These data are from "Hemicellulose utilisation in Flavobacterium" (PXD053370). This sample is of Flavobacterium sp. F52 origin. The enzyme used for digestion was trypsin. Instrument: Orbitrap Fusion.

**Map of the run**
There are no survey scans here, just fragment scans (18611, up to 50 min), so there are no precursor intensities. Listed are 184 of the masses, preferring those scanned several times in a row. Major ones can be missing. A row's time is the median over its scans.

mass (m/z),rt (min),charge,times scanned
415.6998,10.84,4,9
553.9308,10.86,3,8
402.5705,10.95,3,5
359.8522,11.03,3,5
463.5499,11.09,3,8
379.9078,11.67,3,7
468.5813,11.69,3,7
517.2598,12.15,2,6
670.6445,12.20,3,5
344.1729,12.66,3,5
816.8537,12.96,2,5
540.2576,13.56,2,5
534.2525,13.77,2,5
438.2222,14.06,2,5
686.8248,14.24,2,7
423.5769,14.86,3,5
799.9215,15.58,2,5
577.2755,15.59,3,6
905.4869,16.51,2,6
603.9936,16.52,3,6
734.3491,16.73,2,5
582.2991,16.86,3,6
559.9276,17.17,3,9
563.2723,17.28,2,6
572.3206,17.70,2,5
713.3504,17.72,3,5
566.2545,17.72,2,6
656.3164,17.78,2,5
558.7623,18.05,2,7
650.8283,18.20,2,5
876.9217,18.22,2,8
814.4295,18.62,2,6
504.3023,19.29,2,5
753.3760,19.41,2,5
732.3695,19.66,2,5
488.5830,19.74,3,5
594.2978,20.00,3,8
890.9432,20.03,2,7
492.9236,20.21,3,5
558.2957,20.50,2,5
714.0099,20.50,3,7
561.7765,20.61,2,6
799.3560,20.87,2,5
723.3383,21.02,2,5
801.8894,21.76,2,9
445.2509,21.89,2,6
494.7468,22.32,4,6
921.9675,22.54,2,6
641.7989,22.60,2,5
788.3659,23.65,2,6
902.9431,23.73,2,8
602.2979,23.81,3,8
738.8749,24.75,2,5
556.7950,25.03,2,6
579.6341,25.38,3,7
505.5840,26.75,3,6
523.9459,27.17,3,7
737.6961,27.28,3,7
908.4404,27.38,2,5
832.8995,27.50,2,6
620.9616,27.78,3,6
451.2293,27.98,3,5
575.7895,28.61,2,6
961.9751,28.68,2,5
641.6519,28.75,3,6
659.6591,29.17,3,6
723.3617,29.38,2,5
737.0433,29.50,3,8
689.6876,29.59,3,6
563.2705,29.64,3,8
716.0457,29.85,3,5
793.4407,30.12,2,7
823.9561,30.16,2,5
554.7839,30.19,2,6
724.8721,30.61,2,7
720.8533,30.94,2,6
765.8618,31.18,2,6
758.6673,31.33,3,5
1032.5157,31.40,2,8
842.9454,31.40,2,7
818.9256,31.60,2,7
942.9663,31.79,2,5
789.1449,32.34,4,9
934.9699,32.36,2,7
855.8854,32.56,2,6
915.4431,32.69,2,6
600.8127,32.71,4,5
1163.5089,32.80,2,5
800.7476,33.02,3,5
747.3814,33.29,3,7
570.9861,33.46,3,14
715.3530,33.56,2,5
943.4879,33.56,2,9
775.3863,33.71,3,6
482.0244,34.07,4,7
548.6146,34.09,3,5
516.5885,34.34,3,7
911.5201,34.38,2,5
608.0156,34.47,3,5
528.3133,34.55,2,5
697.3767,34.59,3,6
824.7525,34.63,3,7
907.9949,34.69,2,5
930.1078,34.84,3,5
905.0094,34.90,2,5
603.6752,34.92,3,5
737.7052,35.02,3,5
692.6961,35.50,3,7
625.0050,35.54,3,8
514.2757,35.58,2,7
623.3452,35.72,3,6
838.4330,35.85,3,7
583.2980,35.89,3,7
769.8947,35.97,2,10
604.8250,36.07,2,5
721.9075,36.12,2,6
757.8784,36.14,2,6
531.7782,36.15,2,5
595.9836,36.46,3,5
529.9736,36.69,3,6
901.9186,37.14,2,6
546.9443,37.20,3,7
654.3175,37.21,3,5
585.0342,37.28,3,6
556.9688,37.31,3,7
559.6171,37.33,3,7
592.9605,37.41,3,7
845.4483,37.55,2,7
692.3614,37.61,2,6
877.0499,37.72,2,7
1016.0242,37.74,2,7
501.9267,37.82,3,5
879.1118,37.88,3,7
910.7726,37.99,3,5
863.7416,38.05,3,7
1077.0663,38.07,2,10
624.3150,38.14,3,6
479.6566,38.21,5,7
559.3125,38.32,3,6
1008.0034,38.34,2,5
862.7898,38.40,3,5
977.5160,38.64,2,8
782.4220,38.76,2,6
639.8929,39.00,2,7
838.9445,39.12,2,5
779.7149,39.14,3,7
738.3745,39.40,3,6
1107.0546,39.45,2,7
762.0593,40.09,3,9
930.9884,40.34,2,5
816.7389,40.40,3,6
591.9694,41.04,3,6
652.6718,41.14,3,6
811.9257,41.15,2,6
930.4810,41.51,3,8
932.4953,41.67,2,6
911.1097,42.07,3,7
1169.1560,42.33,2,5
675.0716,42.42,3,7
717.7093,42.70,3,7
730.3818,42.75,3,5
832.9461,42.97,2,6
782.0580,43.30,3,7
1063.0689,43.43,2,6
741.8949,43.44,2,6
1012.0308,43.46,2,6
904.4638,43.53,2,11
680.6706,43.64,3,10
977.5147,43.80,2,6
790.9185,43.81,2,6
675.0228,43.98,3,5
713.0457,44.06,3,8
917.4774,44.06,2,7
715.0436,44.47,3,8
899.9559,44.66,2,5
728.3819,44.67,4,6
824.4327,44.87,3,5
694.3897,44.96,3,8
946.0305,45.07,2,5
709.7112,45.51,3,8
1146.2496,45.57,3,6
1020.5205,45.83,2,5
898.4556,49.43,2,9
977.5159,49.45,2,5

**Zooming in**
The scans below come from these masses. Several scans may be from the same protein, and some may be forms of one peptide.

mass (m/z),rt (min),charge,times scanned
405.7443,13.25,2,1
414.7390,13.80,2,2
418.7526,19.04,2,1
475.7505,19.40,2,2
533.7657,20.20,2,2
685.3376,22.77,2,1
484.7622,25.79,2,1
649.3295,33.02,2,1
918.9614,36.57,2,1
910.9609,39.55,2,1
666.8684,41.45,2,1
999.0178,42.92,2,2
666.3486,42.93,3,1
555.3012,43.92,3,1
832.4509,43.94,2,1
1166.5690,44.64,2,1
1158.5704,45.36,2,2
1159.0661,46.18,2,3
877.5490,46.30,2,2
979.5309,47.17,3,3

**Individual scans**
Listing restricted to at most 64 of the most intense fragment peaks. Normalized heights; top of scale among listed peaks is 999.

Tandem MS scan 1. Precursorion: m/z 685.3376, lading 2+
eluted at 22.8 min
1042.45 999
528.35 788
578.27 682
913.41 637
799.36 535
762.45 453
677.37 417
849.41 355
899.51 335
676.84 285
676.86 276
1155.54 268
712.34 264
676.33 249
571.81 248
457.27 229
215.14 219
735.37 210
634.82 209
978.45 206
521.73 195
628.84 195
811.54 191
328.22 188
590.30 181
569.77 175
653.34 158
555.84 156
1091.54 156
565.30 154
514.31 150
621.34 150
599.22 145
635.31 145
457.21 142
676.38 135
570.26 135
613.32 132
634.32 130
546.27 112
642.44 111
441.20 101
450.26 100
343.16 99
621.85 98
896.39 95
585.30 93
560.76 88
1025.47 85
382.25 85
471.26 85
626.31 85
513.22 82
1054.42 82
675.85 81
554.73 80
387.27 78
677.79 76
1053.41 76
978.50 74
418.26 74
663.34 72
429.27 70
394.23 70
Match: TLLENSM(+15.99)M(+15.99)SLAK
How sure: 0.99
Also possible: nothing close
Source protein: Phosphoenolpyruvate carboxylase (SAMN02927916_1975, A0ABY0LN10, Flavobacterium anhuiense)
Interpreted peaks: [(418.26, "y4"), (565.30, "y5 +M(+15.99)"), (712.34, "y6 +M(+15.99)"), (799.36, "y7 +S"), (913.41, "y8 +N"), (457.21, "y8 2+"), (1042.45, "y9 +E"), (521.73, "y9 2+"), (1155.54, "y10 +L"), (578.27, "y10 2+"), (634.82, "y11 2+ +L"), (215.14, "b2 +TL"), (328.22, "b3 +L"), (457.27, "b4 +E"), (735.37, "y7-CH4SO"), (849.41, "y8-CH4SO"), (896.39, "y8-NH3"), (978.45, "y9-CH4SO"), (513.22, "y9-NH3 2+"), (1091.54, "y10-CH4SO"), (569.77, "y10-NH3 2+"), (626.31, "y11-NH3 2+"), (429.27, "a4"), (653.34, "p-CH4SO 2+"), (676.33, "p-H2O 2+"), (676.84, "p-NH3 2+")]
Likely interfering peptide: INDKHFEVVIR (2+), giving b3 343.16, y3 387.27, b4 471.26, y6 762.45, y7 899.51

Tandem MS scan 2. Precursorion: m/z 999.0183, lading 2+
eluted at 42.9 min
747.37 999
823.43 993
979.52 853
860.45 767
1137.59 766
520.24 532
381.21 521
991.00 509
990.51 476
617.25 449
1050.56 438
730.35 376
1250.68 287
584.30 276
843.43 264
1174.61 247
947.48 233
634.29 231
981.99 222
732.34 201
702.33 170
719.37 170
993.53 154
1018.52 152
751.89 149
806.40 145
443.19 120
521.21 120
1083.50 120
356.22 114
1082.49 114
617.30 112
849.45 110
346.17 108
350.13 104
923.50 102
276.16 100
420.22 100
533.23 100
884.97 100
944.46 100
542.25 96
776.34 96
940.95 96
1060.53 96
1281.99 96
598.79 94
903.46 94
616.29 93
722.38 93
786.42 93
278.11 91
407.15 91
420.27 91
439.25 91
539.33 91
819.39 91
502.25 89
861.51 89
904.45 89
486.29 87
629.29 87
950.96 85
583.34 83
Match: YNIENLLSAGVTNQVFSK
How sure: 0.99
Also possible: nothing close
Source protein: Phosphoenolpyruvate carboxylase (SAMN02927916_1975, A0ABY0LN10, Flavobacterium anhuiense)
Interpreted peaks: [(381.21, "y3 +FSK"), (722.38, "y6 +NQV"), (823.43, "y7 +T"), (979.52, "y9 +GV"), (1050.56, "y10 +A"), (1137.59, "y11 +S"), (1250.68, "y12 +L"), (278.11, "b2 +YN"), (520.24, "b4 +IE"), (634.29, "b5 +N"), (747.37, "b6 +L"), (860.45, "b7 +L"), (947.48, "b8 +S"), (1018.52, "b9 +A"), (1174.61, "b11 +GV"), (806.40, "y7-NH3"), (617.25, "b5-NH3"), (730.35, "b6-NH3"), (843.43, "b7-NH3"), (719.37, "a6"), (990.51, "p-NH3 2+")]

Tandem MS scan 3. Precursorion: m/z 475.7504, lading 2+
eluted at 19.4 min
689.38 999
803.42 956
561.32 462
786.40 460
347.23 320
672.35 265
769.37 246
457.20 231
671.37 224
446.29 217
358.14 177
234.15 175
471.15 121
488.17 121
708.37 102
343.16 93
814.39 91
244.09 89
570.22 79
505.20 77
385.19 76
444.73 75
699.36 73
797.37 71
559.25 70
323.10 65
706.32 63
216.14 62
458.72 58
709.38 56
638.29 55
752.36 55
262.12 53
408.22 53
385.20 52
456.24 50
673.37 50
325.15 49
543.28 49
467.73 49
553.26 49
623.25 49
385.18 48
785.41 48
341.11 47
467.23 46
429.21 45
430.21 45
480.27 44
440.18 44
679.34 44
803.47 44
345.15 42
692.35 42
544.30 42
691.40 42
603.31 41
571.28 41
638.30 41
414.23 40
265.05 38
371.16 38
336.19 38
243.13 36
Match: FNQDVLSK
How sure: 0.99
Also possible: nothing close
Source protein: Phosphoenolpyruvate carboxylase (SAMN02927916_1975, A0ABY0LN10, Flavobacterium anhuiense)
Interpreted peaks: [(347.23, "y3 +LSK"), (446.29, "y4 +V"), (561.32, "y5 +D"), (689.38, "y6 +Q"), (803.42, "y7 +N"), (262.12, "b2 +FN"), (505.20, "b4 +QD"), (216.14, "y2-H2O"), (544.30, "y5-NH3"), (671.37, "y6-H2O"), (672.35, "y6-NH3"), (336.19, "y6-H2O 2+"), (785.41, "y7-H2O"), (786.40, "y7-NH3"), (488.17, "b4-NH3"), (467.23, "p-NH3 2+"), (244.09, "int(QD)"), (343.16, "int(QDV)"), (358.14, "int(NQD)"), (456.24, "int(QDVL)"), (457.20, "int(NQDV)"), (467.73, "p-NH3 2+ M+1")]

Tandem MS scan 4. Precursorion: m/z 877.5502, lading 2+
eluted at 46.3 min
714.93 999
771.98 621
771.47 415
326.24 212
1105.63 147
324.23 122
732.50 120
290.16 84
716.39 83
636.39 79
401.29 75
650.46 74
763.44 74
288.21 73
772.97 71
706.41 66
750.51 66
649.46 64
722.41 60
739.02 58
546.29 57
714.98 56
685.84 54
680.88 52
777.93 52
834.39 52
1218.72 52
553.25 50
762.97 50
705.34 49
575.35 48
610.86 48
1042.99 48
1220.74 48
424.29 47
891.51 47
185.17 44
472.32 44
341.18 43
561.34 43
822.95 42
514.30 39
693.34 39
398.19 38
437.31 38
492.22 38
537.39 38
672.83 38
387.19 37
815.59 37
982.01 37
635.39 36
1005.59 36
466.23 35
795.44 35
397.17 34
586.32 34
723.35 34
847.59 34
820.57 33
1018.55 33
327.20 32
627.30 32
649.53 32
Match: IVLPLLTIQQYALLR
How sure: 0.99
Also possible: nothing close
Source protein: Phosphoenolpyruvate carboxylase (SAMN02927916_1975, A0ABY0LN10, Flavobacterium anhuiense)
Interpreted peaks: [(401.29, "y3 +LLR"), (472.32, "y4 +A"), (635.39, "y5 +Y"), (763.44, "y6 +Q"), (891.51, "y7 +Q"), (1105.63, "y9 +TI"), (1218.72, "y10 +L"), (714.93, "y12 2+ +PL"), (771.47, "y13 2+ +L"), (326.24, "b3 +IVL"), (649.46, "b6 +PLL"), (750.51, "b7 +T"), (706.41, "y12-NH3 2+"), (762.97, "y13-NH3 2+"), (732.50, "b7-H2O"), (437.31, "int(LPLL)"), (771.98, "y13 2+ M+1")]

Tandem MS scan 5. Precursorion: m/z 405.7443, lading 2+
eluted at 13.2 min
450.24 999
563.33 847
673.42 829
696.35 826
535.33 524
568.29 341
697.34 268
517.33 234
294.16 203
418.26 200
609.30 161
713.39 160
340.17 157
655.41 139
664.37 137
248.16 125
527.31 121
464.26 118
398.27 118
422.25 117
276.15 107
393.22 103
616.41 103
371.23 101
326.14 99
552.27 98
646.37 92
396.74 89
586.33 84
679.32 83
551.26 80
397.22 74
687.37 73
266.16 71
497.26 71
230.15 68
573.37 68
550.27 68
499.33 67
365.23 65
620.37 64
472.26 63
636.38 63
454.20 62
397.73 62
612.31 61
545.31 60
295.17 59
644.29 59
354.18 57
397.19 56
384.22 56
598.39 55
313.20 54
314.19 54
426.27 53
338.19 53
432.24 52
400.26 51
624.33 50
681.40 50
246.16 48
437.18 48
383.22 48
Match: HGVVGLTK
How sure: 0.99
Also possible: nothing close
Source protein: NAD(P)-dependent dehydrogenase, short-chain alcohol dehydrogenase family (SAMN02927916_3874, A0ABY0M0X1, Flavobacterium anhuiense)
Interpreted peaks: [(248.16, "y2 +TK"), (418.26, "y4 +GL"), (517.33, "y5 +V"), (616.41, "y6 +V"), (673.42, "y7 +G"), (294.16, "b3 +HGV"), (393.22, "b4 +V"), (450.24, "b5 +G"), (563.33, "b6 +L"), (664.37, "b7 +T"), (230.15, "y2-H2O"), (499.33, "y5-H2O"), (598.39, "y6-H2O"), (655.41, "y7-H2O"), (276.15, "b3-H2O"), (545.31, "b6-H2O"), (646.37, "b7-H2O"), (266.16, "a3"), (365.23, "a4"), (422.25, "a5"), (535.33, "a6"), (636.38, "a7"), (396.74, "p-H2O 2+"), (371.23, "int(VGLT)")]

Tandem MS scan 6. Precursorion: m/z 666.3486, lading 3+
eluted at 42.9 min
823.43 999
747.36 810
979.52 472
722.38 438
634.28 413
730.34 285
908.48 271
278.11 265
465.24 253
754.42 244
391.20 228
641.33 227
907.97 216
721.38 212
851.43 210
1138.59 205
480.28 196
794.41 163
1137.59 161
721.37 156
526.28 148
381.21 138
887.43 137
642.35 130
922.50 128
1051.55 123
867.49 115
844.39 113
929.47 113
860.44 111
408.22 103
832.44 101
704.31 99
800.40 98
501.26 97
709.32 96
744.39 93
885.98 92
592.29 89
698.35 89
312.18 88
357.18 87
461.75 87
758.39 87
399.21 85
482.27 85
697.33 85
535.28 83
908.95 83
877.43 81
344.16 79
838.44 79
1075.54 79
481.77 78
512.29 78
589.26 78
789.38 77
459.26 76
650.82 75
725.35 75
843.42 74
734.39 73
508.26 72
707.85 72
Same neutral mass as scan 2, in a different charge state and at about the same time. The peaks in common include scan 2's b5, b6, b7, y3, y6, y7, y9 and y11.
Match: YNIENLLSAGVTNQVFSK
How sure: 0.99
Also possible: nothing close
Source protein: Phosphoenolpyruvate carboxylase (SAMN02927916_1975, A0ABY0LN10, Flavobacterium anhuiense)
Interpreted peaks: [(381.21, "y3 +FSK"), (480.28, "y4 +V"), (722.38, "y6 +NQ"), (823.43, "y7 +T"), (922.50, "y8 +V"), (461.75, "y8 2+"), (979.52, "y9 +G"), (1137.59, "y11 +SA"), (278.11, "b2 +YN"), (391.20, "b3 +I"), (634.28, "b5 +EN"), (747.36, "b6 +L"), (860.44, "b7 +L"), (1075.54, "b10 +SAG"), (908.48, "y17-H2O 2+"), (730.34, "b6-NH3"), (843.42, "b7-NH3"), (929.47, "b8-H2O"), (344.16, "int(TNQ)"), (357.18, "int(NIE)"), (1138.59, "y11 M+1")]
Likely interfering peptide: AILNFNDSGLSILEISHR (3+), giving y3 399.21, y4 512.29, y5 641.33, y6 754.42

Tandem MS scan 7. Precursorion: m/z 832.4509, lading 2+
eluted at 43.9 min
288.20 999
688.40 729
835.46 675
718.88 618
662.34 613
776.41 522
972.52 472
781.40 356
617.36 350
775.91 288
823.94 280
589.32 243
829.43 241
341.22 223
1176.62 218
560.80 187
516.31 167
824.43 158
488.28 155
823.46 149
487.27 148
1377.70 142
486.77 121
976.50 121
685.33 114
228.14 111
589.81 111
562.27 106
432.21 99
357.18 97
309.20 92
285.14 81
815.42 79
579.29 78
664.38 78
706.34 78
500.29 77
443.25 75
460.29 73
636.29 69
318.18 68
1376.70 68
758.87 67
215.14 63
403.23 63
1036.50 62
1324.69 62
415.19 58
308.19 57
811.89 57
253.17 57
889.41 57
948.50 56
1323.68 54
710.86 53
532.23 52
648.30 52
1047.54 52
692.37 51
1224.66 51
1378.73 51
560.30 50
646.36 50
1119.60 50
Match: INLFGFHFATLDIR
How sure: 0.99
Also possible: nothing close
Source protein: Phosphoenolpyruvate carboxylase (SAMN02927916_1975, A0ABY0LN10, Flavobacterium anhuiense)
Interpreted peaks: [(288.20, "y2 +IR"), (403.23, "y3 +D"), (516.31, "y4 +L"), (617.36, "y5 +T"), (688.40, "y6 +A"), (835.46, "y7 +F"), (972.52, "y8 +H"), (486.77, "y8 2+"), (1119.60, "y9 +F"), (560.30, "y9 2+"), (1176.62, "y10 +G"), (1323.68, "y11 +F"), (662.34, "y11 2+"), (718.88, "y12 2+ +L"), (775.91, "y13 2+ +N"), (228.14, "b2 +IN"), (341.22, "b3 +L"), (488.28, "b4 +F"), (692.37, "b6 +GF"), (829.43, "b7 +H"), (976.50, "b8 +F"), (1047.54, "b9 +A"), (1376.70, "b12 +TLD"), (460.29, "a4"), (664.38, "a6"), (948.50, "a8"), (823.46, "p-H2O 2+"), (823.94, "p-NH3 2+"), (285.14, "int(FH)"), (318.18, "int(LFG)"), (443.25, "int(TLDI)"), (487.27, "y8 2+ M+1"), (776.41, "y13 2+ M+1"), (1324.69, "y11 M+1")]

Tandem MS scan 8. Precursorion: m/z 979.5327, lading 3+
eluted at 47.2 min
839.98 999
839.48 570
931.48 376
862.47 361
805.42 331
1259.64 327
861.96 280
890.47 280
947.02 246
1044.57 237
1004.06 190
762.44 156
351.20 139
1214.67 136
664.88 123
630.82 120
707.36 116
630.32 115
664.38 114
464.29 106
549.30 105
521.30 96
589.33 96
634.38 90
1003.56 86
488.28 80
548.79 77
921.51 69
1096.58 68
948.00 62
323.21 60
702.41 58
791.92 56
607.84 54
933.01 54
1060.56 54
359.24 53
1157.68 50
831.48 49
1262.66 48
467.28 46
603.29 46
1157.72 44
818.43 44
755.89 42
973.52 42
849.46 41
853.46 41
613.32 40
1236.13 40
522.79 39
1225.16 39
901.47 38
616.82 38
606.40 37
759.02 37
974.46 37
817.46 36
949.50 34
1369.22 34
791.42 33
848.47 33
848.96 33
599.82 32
Match: TVLTAHPTQFYPGPVLGIINDLTEAIR
How sure: 0.99
Also possible: nothing close
Source protein: Phosphoenolpyruvate carboxylase (SAMN02927916_1975, A0ABY0LN10, Flavobacterium anhuiense)
Interpreted peaks: [(359.24, "y3 +AIR"), (488.28, "y4 +E"), (589.33, "y5 +T"), (702.41, "y6 +L"), (931.48, "y8 +ND"), (1044.57, "y9 +I"), (1214.67, "y11 +GI"), (607.84, "y11 2+"), (664.38, "y12 2+ +L"), (762.44, "y14 2+ +PV"), (839.48, "y16 2+ +PG"), (949.50, "b9"), (1096.58, "b10 +F"), (548.79, "b10 2+"), (1259.64, "b11 +Y"), (630.32, "b11 2+"), (707.36, "b13 2+ +PG"), (755.89, "b14 2+ +P"), (805.42, "b15 2+ +V"), (861.96, "b16 2+ +L"), (890.47, "b17 2+ +G"), (947.02, "b18 2+ +I"), (1003.56, "b19 2+ +I"), (1225.16, "b23 2+"), (921.51, "a9"), (973.52, "p-H2O 3+"), (351.20, "int(PGPV)"), (464.29, "int(PGPVL)"), (521.30, "int(PGPVLG)"), (630.82, "b11 2+ M+1"), (664.88, "y12 2+ M+1"), (839.98, "y16 2+ M+1"), (862.47, "b16 2+ M+1"), (1004.06, "b19 2+ M+1")]

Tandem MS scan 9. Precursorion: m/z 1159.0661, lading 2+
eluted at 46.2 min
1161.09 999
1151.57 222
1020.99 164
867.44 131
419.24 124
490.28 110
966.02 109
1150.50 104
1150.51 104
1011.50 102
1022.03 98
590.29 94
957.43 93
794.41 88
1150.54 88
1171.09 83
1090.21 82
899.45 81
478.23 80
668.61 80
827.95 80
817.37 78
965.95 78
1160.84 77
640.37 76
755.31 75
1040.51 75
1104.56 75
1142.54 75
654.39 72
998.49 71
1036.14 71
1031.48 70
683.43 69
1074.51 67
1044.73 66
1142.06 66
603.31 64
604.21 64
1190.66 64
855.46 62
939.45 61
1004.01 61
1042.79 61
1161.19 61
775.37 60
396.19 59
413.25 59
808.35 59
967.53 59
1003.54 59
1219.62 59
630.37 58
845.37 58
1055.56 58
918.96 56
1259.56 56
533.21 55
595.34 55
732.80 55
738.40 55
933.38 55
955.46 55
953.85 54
Match: YIISNN(+0.98)ESALNVMETFAMIR
How sure: 0.25
Also possible: YIISN(+0.98)NESALNVMETFAMIR 0.25; YIISNNESALN(+0.98)VMETFAMIR 0.20; YIISNNESALNVMETFAMIR at M+1 0.05; none of these 0.25
Source protein: Phosphoenolpyruvate carboxylase (SAMN02927916_1975, A0ABY0LN10, Flavobacterium anhuiense), if the peptide is right
Interpreted peaks for the leading candidate: [(419.24, "y3 +MIR"), (490.28, "y4 +A"), (738.40, "y6 +TF"), (867.44, "y7 +E"), (998.49, "y8 +M"), (1020.99, "y18 2+"), (817.37, "b7-H2O"), (1150.54, "p-NH3 2+")]

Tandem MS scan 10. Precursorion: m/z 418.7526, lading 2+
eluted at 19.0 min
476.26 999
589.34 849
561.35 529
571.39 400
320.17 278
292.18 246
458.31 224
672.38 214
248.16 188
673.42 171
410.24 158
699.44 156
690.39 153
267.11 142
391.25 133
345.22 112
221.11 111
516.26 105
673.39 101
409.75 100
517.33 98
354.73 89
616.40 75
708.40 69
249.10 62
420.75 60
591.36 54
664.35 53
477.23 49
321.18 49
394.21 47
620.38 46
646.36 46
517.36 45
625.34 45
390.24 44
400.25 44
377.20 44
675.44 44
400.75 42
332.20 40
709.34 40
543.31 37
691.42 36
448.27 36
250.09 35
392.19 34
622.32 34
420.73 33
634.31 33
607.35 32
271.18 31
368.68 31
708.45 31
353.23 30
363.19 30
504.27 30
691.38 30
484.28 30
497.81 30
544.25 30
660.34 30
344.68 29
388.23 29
Against scan 5, this peptide measures about 26.02 Da heavier. Shared peaks include scan 5's y2, y5, y6 and y7. Shifted by that mass: that scan's b3 to 320.17, b5 to 476.26, b6 to 589.34, b7 to 690.39.
Match: (+26.02)-HGVVGLTK
How sure: 0.80
Also possible: none of these 0.20
Source protein: NAD(P)-dependent dehydrogenase, short-chain alcohol dehydrogenase family (SAMN02927916_3874, A0ABY0M0X1, Flavobacterium anhuiense), if the peptide is right
Interpreted peaks: [(248.16, "y2 +TK"), (517.33, "y5 +VGL"), (616.40, "y6 +V"), (673.42, "y7 +G"), (221.11, "b2 +(+26.02)-HG"), (320.17, "b3 +V"), (476.26, "b5 +VG"), (589.34, "b6 +L"), (690.39, "b7 +T"), (400.25, "y4-H2O"), (672.38, "b7-H2O"), (292.18, "a3"), (448.27, "a5"), (561.35, "a6"), (409.75, "p-H2O 2+"), (410.24, "p-NH3 2+")]

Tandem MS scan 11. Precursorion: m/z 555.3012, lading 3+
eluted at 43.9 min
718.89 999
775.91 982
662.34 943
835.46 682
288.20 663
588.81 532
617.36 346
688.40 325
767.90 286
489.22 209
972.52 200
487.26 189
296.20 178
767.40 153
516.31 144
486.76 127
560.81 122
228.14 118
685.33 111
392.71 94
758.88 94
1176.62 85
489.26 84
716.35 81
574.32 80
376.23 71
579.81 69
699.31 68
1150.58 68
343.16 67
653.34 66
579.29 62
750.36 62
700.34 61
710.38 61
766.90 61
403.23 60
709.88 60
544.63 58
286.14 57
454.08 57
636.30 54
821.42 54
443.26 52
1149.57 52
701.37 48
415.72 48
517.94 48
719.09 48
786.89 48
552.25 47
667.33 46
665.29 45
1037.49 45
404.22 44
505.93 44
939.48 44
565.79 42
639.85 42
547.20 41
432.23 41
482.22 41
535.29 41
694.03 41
The same neutral mass as scan 7, at another charge and at about the same time. Shared peaks include that scan's y6, y7, y8, y8 2+, y10, y11 2+, y12 2+ and y13 2+.
Match: INLFGFHFATLDIR
How sure: 0.99
Also possible: nothing close
Source protein: Phosphoenolpyruvate carboxylase (SAMN02927916_1975, A0ABY0LN10, Flavobacterium anhuiense)
Interpreted peaks: [(288.20, "y2 +IR"), (403.23, "y3 +D"), (516.31, "y4 +L"), (617.36, "y5 +T"), (688.40, "y6 +A"), (835.46, "y7 +F"), (972.52, "y8 +H"), (486.76, "y8 2+"), (1176.62, "y10 +GF"), (588.81, "y10 2+"), (662.34, "y11 2+ +F"), (718.89, "y12 2+ +L"), (775.91, "y13 2+ +N"), (228.14, "b2 +IN"), (579.81, "y10-H2O 2+"), (653.34, "y11-H2O 2+"), (709.88, "y12-H2O 2+"), (710.38, "y12-NH3 2+"), (766.90, "y13-H2O 2+"), (767.40, "y13-NH3 2+"), (565.79, "b10-H2O 2+"), (432.23, "int(NLFG)"), (489.22, "int(FGFH)")]

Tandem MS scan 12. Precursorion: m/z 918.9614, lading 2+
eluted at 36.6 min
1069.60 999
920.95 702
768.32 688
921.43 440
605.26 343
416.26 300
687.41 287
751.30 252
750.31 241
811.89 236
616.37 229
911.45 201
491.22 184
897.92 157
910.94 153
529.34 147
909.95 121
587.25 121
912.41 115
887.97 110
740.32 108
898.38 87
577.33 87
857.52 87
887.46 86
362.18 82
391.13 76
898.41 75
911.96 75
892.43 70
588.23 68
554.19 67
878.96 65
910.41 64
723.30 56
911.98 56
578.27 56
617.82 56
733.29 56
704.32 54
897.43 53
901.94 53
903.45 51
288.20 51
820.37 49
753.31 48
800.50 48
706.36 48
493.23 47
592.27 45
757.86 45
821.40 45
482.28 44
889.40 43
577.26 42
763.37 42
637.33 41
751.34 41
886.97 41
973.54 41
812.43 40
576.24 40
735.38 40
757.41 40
Match: TLM(+15.99)ENYPDGIASIQIR
How sure: 0.99
Also possible: nothing close
Source protein: Phosphoenolpyruvate carboxylase (SAMN02927916_1975, A0ABY0LN10, Flavobacterium anhuiense)
Interpreted peaks: [(288.20, "y2 +IR"), (416.26, "y3 +Q"), (529.34, "y4 +I"), (616.37, "y5 +S"), (687.41, "y6 +A"), (800.50, "y7 +I"), (857.52, "y8 +G"), (1069.60, "y10 +PD"), (811.89, "y14 2+"), (362.18, "b3 +TLM(+15.99)"), (491.22, "b4 +E"), (605.26, "b5 +N"), (768.32, "b6 +Y"), (587.25, "b5-H2O"), (588.23, "b5-NH3"), (704.32, "b6-CH4SO"), (750.31, "b6-H2O"), (751.30, "b6-NH3"), (577.26, "a5"), (740.32, "a6"), (909.95, "p-H2O 2+"), (391.13, "int(M(+15.99)EN)"), (554.19, "int(M(+15.99)ENY)")]

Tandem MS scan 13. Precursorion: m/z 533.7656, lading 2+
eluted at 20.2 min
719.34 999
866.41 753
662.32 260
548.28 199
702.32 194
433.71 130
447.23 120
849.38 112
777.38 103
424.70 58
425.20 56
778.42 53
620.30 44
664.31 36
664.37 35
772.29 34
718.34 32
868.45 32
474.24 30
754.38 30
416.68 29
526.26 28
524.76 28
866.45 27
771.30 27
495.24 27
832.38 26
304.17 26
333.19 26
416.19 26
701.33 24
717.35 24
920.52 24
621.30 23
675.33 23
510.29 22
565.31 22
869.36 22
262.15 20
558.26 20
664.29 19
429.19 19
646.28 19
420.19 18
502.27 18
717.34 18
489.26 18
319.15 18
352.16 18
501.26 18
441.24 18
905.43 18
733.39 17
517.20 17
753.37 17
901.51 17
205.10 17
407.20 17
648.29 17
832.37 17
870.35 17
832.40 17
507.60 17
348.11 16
Match: SLFGNTNASR
How sure: 0.99
Also possible: nothing close
Source protein: Phosphoenolpyruvate carboxylase (SAMN02927916_1975, A0ABY0LN10, Flavobacterium anhuiense)
Interpreted peaks: [(333.19, "y3 +ASR"), (447.23, "y4 +N"), (548.28, "y5 +T"), (662.32, "y6 +N"), (719.34, "y7 +G"), (866.41, "y8 +F"), (433.71, "y8 2+"), (620.30, "b6"), (701.33, "y7-H2O"), (702.32, "y7-NH3"), (849.38, "y8-NH3"), (424.70, "y8-H2O 2+"), (425.20, "y8-NH3 2+"), (524.76, "p-H2O 2+"), (205.10, "int(FG)"), (420.19, "int(FGNT)")]

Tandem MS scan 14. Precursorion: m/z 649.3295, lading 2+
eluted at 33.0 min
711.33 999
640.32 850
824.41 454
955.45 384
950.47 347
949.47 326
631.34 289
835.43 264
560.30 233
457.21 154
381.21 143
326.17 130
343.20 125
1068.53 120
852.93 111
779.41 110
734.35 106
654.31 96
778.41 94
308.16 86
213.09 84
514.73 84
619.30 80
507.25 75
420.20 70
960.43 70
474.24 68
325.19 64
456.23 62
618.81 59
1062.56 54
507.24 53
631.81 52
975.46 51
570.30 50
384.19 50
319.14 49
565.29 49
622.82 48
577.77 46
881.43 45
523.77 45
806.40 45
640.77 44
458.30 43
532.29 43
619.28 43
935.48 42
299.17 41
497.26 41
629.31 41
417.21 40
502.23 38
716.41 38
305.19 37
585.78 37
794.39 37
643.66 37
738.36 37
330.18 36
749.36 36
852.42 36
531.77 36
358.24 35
Match: QTIMLGFSDGTK
How sure: 0.90
Also possible: nothing close
Source protein: Phosphoenolpyruvate carboxylase (SAMN02927916_1975, A0ABY0LN10, Flavobacterium anhuiense)
Interpreted peaks: [(420.20, "y4"), (507.24, "y5 +S"), (654.31, "y6 +F"), (711.33, "y7 +G"), (824.41, "y8 +L"), (955.45, "y9 +M"), (1068.53, "y10 +I"), (343.20, "b3 +QTI"), (474.24, "b4 +M"), (806.40, "y8-H2O"), (325.19, "b3-H2O"), (326.17, "b3-NH3"), (456.23, "b4-H2O"), (457.21, "b4-NH3"), (975.46, "b9-H2O"), (640.32, "p-H2O 2+")]

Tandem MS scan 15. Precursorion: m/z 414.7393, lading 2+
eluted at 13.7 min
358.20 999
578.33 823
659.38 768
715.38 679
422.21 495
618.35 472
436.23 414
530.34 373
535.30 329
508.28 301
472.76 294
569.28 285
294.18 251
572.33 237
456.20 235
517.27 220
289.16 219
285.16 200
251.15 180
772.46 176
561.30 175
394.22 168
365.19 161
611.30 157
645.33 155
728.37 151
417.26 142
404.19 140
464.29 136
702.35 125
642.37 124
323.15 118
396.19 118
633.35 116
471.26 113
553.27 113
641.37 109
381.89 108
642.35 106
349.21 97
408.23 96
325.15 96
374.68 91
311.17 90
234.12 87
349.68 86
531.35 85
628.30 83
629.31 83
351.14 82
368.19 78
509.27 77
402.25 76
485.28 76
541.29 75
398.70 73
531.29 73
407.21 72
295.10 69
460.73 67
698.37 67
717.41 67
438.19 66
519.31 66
Match: IHNAVFK
How sure: 0.98
Also possible: nothing close
Source protein: Phosphoenolpyruvate carboxylase (SAMN02927916_1975, A0ABY0LN10, Flavobacterium anhuiense)
Interpreted peaks: [(294.18, "y2 +FK"), (464.29, "y4 +AV"), (578.33, "y5 +N"), (715.38, "y6 +H"), (358.20, "y6 2+"), (251.15, "b2 +IH"), (365.19, "b3 +N"), (436.23, "b4 +A"), (535.30, "b5 +V"), (561.30, "y5-NH3"), (349.68, "y6-NH3 2+"), (408.23, "a4"), (285.16, "int(NAV)"), (323.15, "int(HNA)"), (422.21, "int(HNAV)")]

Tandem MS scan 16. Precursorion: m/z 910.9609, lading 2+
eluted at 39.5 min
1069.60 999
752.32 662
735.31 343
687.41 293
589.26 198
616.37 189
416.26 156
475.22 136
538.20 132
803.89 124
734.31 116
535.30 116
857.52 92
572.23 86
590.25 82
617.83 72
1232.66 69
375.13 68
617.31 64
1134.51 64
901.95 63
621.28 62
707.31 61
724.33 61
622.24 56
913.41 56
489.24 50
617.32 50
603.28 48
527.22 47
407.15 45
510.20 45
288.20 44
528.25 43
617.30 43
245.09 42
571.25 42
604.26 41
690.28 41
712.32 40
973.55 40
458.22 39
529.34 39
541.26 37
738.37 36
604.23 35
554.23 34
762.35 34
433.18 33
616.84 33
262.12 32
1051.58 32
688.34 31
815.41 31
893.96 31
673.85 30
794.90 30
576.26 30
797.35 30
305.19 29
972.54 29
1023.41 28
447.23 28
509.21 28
Relative to scan 12, the neutral mass is about 16.00 Da lighter. The peaks in common include that scan's y2, y3, y4, y5, y6, y8 and y10. Shifted by that mass, divided by the ion's charge: that scan's b4 to 475.22, b5 to 589.26, b6 to 752.32, y14 2+ to 803.89.
Match: TLMENYPDGIASIQIR
How sure: 0.99
Also possible: nothing close
Source protein: Phosphoenolpyruvate carboxylase (SAMN02927916_1975, A0ABY0LN10, Flavobacterium anhuiense)
Interpreted peaks: [(288.20, "y2 +IR"), (416.26, "y3 +Q"), (529.34, "y4 +I"), (616.37, "y5 +S"), (687.41, "y6 +A"), (857.52, "y8 +GI"), (972.54, "y9 +D"), (1069.60, "y10 +P"), (535.30, "y10 2+"), (1232.66, "y11 +Y"), (616.84, "y11 2+"), (673.85, "y12 2+ +N"), (738.37, "y13 2+ +E"), (803.89, "y14 2+ +M"), (475.22, "b4"), (589.26, "b5 +N"), (752.32, "b6 +Y"), (1134.51, "b10"), (1051.58, "y10-H2O"), (794.90, "y14-H2O 2+"), (571.25, "b5-H2O"), (572.23, "b5-NH3"), (734.31, "b6-H2O"), (735.31, "b6-NH3"), (447.23, "a4"), (724.33, "a6"), (901.95, "p-H2O 2+"), (375.13, "int(MEN)"), (407.15, "int(ENY)"), (538.20, "int(MENY)"), (541.26, "int(PDGIAS)")]

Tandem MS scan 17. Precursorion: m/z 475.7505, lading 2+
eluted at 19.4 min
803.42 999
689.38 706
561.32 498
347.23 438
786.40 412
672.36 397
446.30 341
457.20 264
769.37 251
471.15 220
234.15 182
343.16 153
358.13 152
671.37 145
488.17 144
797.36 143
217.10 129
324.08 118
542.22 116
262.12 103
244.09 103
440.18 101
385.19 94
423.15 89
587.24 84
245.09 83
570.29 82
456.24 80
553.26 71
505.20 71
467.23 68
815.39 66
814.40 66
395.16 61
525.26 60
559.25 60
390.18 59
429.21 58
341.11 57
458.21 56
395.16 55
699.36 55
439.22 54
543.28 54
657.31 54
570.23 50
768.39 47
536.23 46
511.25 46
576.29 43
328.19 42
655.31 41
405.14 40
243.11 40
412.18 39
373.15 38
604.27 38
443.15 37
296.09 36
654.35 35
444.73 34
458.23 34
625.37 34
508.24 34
The same precursor as scan 3 and at about the same time. The peaks in common include that scan's b2, b4, y3, y4, y5, y6 and y7.
Match: FNQDVLSK
How sure: 0.99
Also possible: nothing close
Source protein: Phosphoenolpyruvate carboxylase (SAMN02927916_1975, A0ABY0LN10, Flavobacterium anhuiense)
Interpreted peaks: [(234.15, "y2 +SK"), (347.23, "y3 +L"), (446.30, "y4 +V"), (561.32, "y5 +D"), (689.38, "y6 +Q"), (803.42, "y7 +N"), (262.12, "b2 +FN"), (390.18, "b3 +Q"), (505.20, "b4 +D"), (604.27, "b5 +V"), (671.37, "y6-H2O"), (672.36, "y6-NH3"), (786.40, "y7-NH3"), (245.09, "b2-NH3"), (373.15, "b3-NH3"), (488.17, "b4-NH3"), (587.24, "b5-NH3"), (467.23, "p-NH3 2+"), (243.11, "int(NQ)"), (244.09, "int(QD)"), (328.19, "int(DVL)"), (343.16, "int(QDV)"), (358.13, "int(NQD)"), (456.24, "int(QDVL)"), (457.20, "int(NQDV)")]

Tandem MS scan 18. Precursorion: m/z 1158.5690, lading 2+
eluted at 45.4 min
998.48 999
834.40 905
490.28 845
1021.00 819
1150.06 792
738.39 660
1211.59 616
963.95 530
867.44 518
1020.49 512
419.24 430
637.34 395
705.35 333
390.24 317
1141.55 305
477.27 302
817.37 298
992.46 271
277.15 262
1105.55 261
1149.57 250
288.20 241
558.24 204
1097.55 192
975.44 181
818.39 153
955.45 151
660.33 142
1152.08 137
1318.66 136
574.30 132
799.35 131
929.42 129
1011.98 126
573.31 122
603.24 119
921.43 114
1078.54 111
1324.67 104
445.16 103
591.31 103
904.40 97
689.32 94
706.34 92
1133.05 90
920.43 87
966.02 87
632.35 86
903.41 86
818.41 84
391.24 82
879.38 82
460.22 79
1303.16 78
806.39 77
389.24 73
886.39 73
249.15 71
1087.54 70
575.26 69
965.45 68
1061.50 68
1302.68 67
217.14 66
Match: YIISNNESALNVMETFAMIR
How sure: 0.99
Also possible: nothing close
Source protein: Phosphoenolpyruvate carboxylase (SAMN02927916_1975, A0ABY0LN10, Flavobacterium anhuiense)
Interpreted peaks: [(288.20, "y2 +IR"), (419.24, "y3 +M"), (490.28, "y4 +A"), (637.34, "y5 +F"), (738.39, "y6 +T"), (867.44, "y7 +E"), (998.48, "y8 +M"), (1097.55, "y9 +V"), (1211.59, "y10 +N"), (1324.67, "y11 +L"), (806.39, "y14 2+ +ESA"), (920.43, "y16 2+ +NN"), (963.95, "y17 2+ +S"), (1020.49, "y18 2+ +I"), (277.15, "b2 +YI"), (390.24, "b3 +I"), (477.27, "b4 +S"), (591.31, "b5 +N"), (705.35, "b6 +N"), (834.40, "b7 +E"), (921.43, "b8 +S"), (992.46, "b9 +A"), (1105.55, "b10 +L"), (1318.66, "b12 +NV"), (955.45, "y17-NH3 2+"), (1011.98, "y18-NH3 2+"), (573.31, "b5-H2O"), (817.37, "b7-NH3"), (903.41, "b8-H2O"), (904.40, "b8-NH3"), (975.44, "b9-NH3"), (1087.54, "b10-H2O"), (1149.57, "p-H2O 2+"), (1150.06, "p-NH3 2+"), (1021.00, "y18 2+ M+1")]

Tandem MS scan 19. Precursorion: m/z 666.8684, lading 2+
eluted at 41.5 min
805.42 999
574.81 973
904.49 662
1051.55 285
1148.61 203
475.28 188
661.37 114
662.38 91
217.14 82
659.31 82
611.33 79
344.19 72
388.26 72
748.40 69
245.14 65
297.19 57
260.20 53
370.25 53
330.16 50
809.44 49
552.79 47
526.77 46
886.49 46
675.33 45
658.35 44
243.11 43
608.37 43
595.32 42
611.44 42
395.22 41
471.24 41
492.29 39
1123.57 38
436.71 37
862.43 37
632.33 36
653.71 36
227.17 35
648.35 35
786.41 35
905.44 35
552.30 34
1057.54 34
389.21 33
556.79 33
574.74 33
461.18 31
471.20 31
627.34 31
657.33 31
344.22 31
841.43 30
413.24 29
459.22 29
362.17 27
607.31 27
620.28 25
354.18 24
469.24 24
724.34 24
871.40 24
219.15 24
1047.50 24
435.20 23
Match: AIPFVGSWSQLK
How sure: 0.99
Also possible: nothing close
Source protein: Phosphoenolpyruvate carboxylase (SAMN02927916_1975, A0ABY0LN10, Flavobacterium anhuiense)
Interpreted peaks: [(260.20, "y2 +LK"), (388.26, "y3 +Q"), (475.28, "y4 +S"), (661.37, "y5 +W"), (748.40, "y6 +S"), (805.42, "y7 +G"), (904.49, "y8 +V"), (1051.55, "y9 +F"), (1148.61, "y10 +P"), (574.81, "y10 2+"), (658.35, "p-NH3 2+")]

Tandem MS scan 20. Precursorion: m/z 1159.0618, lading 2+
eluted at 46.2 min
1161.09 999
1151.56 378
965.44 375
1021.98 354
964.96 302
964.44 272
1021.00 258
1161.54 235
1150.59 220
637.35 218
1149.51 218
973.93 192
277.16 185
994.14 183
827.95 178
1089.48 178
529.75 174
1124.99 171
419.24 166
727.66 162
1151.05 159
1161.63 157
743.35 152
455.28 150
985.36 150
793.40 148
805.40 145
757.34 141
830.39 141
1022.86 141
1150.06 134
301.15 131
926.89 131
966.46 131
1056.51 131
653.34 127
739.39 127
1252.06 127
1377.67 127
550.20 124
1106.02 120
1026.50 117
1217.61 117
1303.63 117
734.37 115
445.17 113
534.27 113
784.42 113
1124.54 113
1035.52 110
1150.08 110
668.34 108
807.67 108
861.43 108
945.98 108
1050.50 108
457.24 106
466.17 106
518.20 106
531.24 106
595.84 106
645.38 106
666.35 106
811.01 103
Match: none found

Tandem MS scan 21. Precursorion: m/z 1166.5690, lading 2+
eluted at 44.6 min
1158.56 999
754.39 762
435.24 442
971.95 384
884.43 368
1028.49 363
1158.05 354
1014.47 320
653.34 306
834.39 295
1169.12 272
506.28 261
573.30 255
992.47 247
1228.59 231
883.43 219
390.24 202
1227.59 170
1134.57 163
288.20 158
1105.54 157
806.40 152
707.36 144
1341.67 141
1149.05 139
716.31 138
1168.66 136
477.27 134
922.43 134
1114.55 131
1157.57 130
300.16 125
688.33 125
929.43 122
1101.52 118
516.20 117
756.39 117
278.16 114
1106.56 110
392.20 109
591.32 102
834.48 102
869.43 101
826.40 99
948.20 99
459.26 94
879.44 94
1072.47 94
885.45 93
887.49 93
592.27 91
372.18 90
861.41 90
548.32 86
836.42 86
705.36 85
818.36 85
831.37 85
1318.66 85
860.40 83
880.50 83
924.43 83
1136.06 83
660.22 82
Relative to scan 18, this peptide measures about 16.00 Da heavier. The peaks in common include scan 18's b4, b5, b6, b7, b9, b10, b12 and y2. Shifted by that mass: that scan's y3 to 435.24, y4 to 506.28, y5 to 653.34, y6 to 754.39, y7 to 883.43.
Match: YIISNNESALNVMETFAM(+15.99)IR
How sure: 0.99
Also possible: nothing close
Source protein: Phosphoenolpyruvate carboxylase (SAMN02927916_1975, A0ABY0LN10, Flavobacterium anhuiense)
Interpreted peaks: [(288.20, "y2 +IR"), (435.24, "y3 +M(+15.99)"), (506.28, "y4 +A"), (653.34, "y5 +F"), (754.39, "y6 +T"), (883.43, "y7 +E"), (1014.47, "y8 +M"), (1227.59, "y10 +NV"), (971.95, "y17 2+"), (1028.49, "y18 2+ +I"), (390.24, "b3 +YII"), (477.27, "b4 +S"), (591.32, "b5 +N"), (705.36, "b6 +N"), (834.39, "b7 +E"), (992.47, "b9 +SA"), (1105.54, "b10 +L"), (1318.66, "b12 +NV"), (459.26, "b4-H2O"), (573.30, "b5-H2O"), (688.33, "b6-NH3"), (806.40, "a7"), (1134.57, "p-CH4SO 2+"), (1157.57, "p-H2O 2+"), (1158.05, "p-NH3 2+"), (1228.59, "y10 M+1")]

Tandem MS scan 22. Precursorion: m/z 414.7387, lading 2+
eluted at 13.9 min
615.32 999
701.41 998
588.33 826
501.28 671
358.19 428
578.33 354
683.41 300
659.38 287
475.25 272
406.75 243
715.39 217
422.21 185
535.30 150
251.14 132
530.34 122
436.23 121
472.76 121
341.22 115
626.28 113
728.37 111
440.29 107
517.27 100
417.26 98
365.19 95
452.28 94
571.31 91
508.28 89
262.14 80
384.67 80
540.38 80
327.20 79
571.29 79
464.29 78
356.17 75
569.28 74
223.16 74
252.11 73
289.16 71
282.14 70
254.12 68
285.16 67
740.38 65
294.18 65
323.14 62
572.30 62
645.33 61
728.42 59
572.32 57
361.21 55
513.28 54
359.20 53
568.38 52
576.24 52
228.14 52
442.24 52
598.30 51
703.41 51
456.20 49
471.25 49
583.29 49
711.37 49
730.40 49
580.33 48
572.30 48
Same precursor as scan 15 and at about the same time. The peaks in common include scan 15's b3, b4, b5, y2, y4, y5, y6 and y6 2+.
Match: IHNAVFK
How sure: 0.95
Also possible: nothing close
Source protein: Phosphoenolpyruvate carboxylase (SAMN02927916_1975, A0ABY0LN10, Flavobacterium anhuiense)
Interpreted peaks: [(294.18, "y2 +FK"), (464.29, "y4 +AV"), (578.33, "y5 +N"), (715.39, "y6 +H"), (358.19, "y6 2+"), (365.19, "b3 +IHN"), (436.23, "b4 +A"), (535.30, "b5 +V"), (223.16, "a2")]
Likely interfering peptide: KLLNVDK (2+), giving y2 262.14, y3 361.21, y4 475.25, b5 568.38, y5 588.33, b6 683.41, y6 701.41

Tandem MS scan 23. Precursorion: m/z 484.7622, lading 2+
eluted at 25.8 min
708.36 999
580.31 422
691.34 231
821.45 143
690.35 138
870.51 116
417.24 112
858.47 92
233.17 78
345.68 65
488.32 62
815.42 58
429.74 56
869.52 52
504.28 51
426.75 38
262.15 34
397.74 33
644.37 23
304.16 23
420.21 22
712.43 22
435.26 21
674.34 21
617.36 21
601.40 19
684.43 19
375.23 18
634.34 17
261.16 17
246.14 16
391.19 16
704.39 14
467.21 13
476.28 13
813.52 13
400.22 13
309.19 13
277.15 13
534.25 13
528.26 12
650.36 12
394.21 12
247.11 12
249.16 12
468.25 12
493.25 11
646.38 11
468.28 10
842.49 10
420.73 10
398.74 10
Match: FIQYIER
How sure: 0.99
Also possible: nothing close
Source protein: Phosphoenolpyruvate carboxylase (SAMN02927916_1975, A0ABY0LN10, Flavobacterium anhuiense)
Interpreted peaks: [(304.16, "y2 +ER"), (417.24, "y3 +I"), (580.31, "y4 +Y"), (708.36, "y5 +Q"), (821.45, "y6 +I"), (261.16, "b2 +FI"), (400.22, "y3-NH3"), (690.35, "y5-H2O"), (691.34, "y5-NH3"), (345.68, "y5-H2O 2+"), (233.17, "a2"), (249.16, "int(YI-CO)"), (277.15, "int(YI)")]

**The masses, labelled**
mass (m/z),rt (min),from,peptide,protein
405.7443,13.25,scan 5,HGVVGLTK,"NAD(P)-dependent dehydrogenase, short-chain alcohol dehydrogenase family (A0ABY0M0X1)"
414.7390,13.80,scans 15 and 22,IHNAVFK,Phosphoenolpyruvate carboxylase (A0ABY0LN10)
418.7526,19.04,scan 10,(+26.02)-HGVVGLTK (uncertain),"NAD(P)-dependent dehydrogenase, short-chain alcohol dehydrogenase family (A0ABY0M0X1), if the peptide is right"
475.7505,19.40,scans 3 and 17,FNQDVLSK,Phosphoenolpyruvate carboxylase (A0ABY0LN10)
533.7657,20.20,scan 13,SLFGNTNASR,Phosphoenolpyruvate carboxylase (A0ABY0LN10)
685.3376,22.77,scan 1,TLLENSM(+15.99)M(+15.99)SLAK,Phosphoenolpyruvate carboxylase (A0ABY0LN10)
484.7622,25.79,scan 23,FIQYIER,Phosphoenolpyruvate carboxylase (A0ABY0LN10)
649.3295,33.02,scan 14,QTIMLGFSDGTK,Phosphoenolpyruvate carboxylase (A0ABY0LN10)
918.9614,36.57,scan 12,TLM(+15.99)ENYPDGIASIQIR,Phosphoenolpyruvate carboxylase (A0ABY0LN10)
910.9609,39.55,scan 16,TLMENYPDGIASIQIR,Phosphoenolpyruvate carboxylase (A0ABY0LN10)
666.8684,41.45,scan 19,AIPFVGSWSQLK,Phosphoenolpyruvate carboxylase (A0ABY0LN10)
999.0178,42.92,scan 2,YNIENLLSAGVTNQVFSK,Phosphoenolpyruvate carboxylase (A0ABY0LN10)
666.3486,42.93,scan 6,YNIENLLSAGVTNQVFSK,Phosphoenolpyruvate carboxylase (A0ABY0LN10)
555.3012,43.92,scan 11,INLFGFHFATLDIR,Phosphoenolpyruvate carboxylase (A0ABY0LN10)
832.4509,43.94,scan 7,INLFGFHFATLDIR,Phosphoenolpyruvate carboxylase (A0ABY0LN10)
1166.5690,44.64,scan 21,YIISNNESALNVMETFAM(+15.99)IR,Phosphoenolpyruvate carboxylase (A0ABY0LN10)
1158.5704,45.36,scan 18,YIISNNESALNVMETFAMIR,Phosphoenolpyruvate carboxylase (A0ABY0LN10)
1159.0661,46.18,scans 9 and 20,YIISNN(+0.98)ESALNVMETFAMIR (only a guess),"Phosphoenolpyruvate carboxylase (A0ABY0LN10), if the peptide is right"
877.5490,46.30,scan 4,IVLPLLTIQQYALLR,Phosphoenolpyruvate carboxylase (A0ABY0LN10)
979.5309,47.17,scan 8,TVLTAHPTQFYPGPVLGIINDLTEAIR,Phosphoenolpyruvate carboxylase (A0ABY0LN10)

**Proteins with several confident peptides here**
- Scans 1, 2, 3, 4, 6, 7, 8, 11, 12, 13, 14, 15, 16, 17, 18, 19, 21, 22 and 23: 13 peptides of Phosphoenolpyruvate carboxylase (SAMN02927916_1975, A0ABY0LN10, Flavobacterium anhuiense). These scans cover residues 10-17, 84-90, 142-168, 347-360, 365-371, 443-462, 510-521, 604-621, 692-703, 740-751, 792-807, 810-824 and 849-858 of its 861 residues. Scan 9 may belong here too.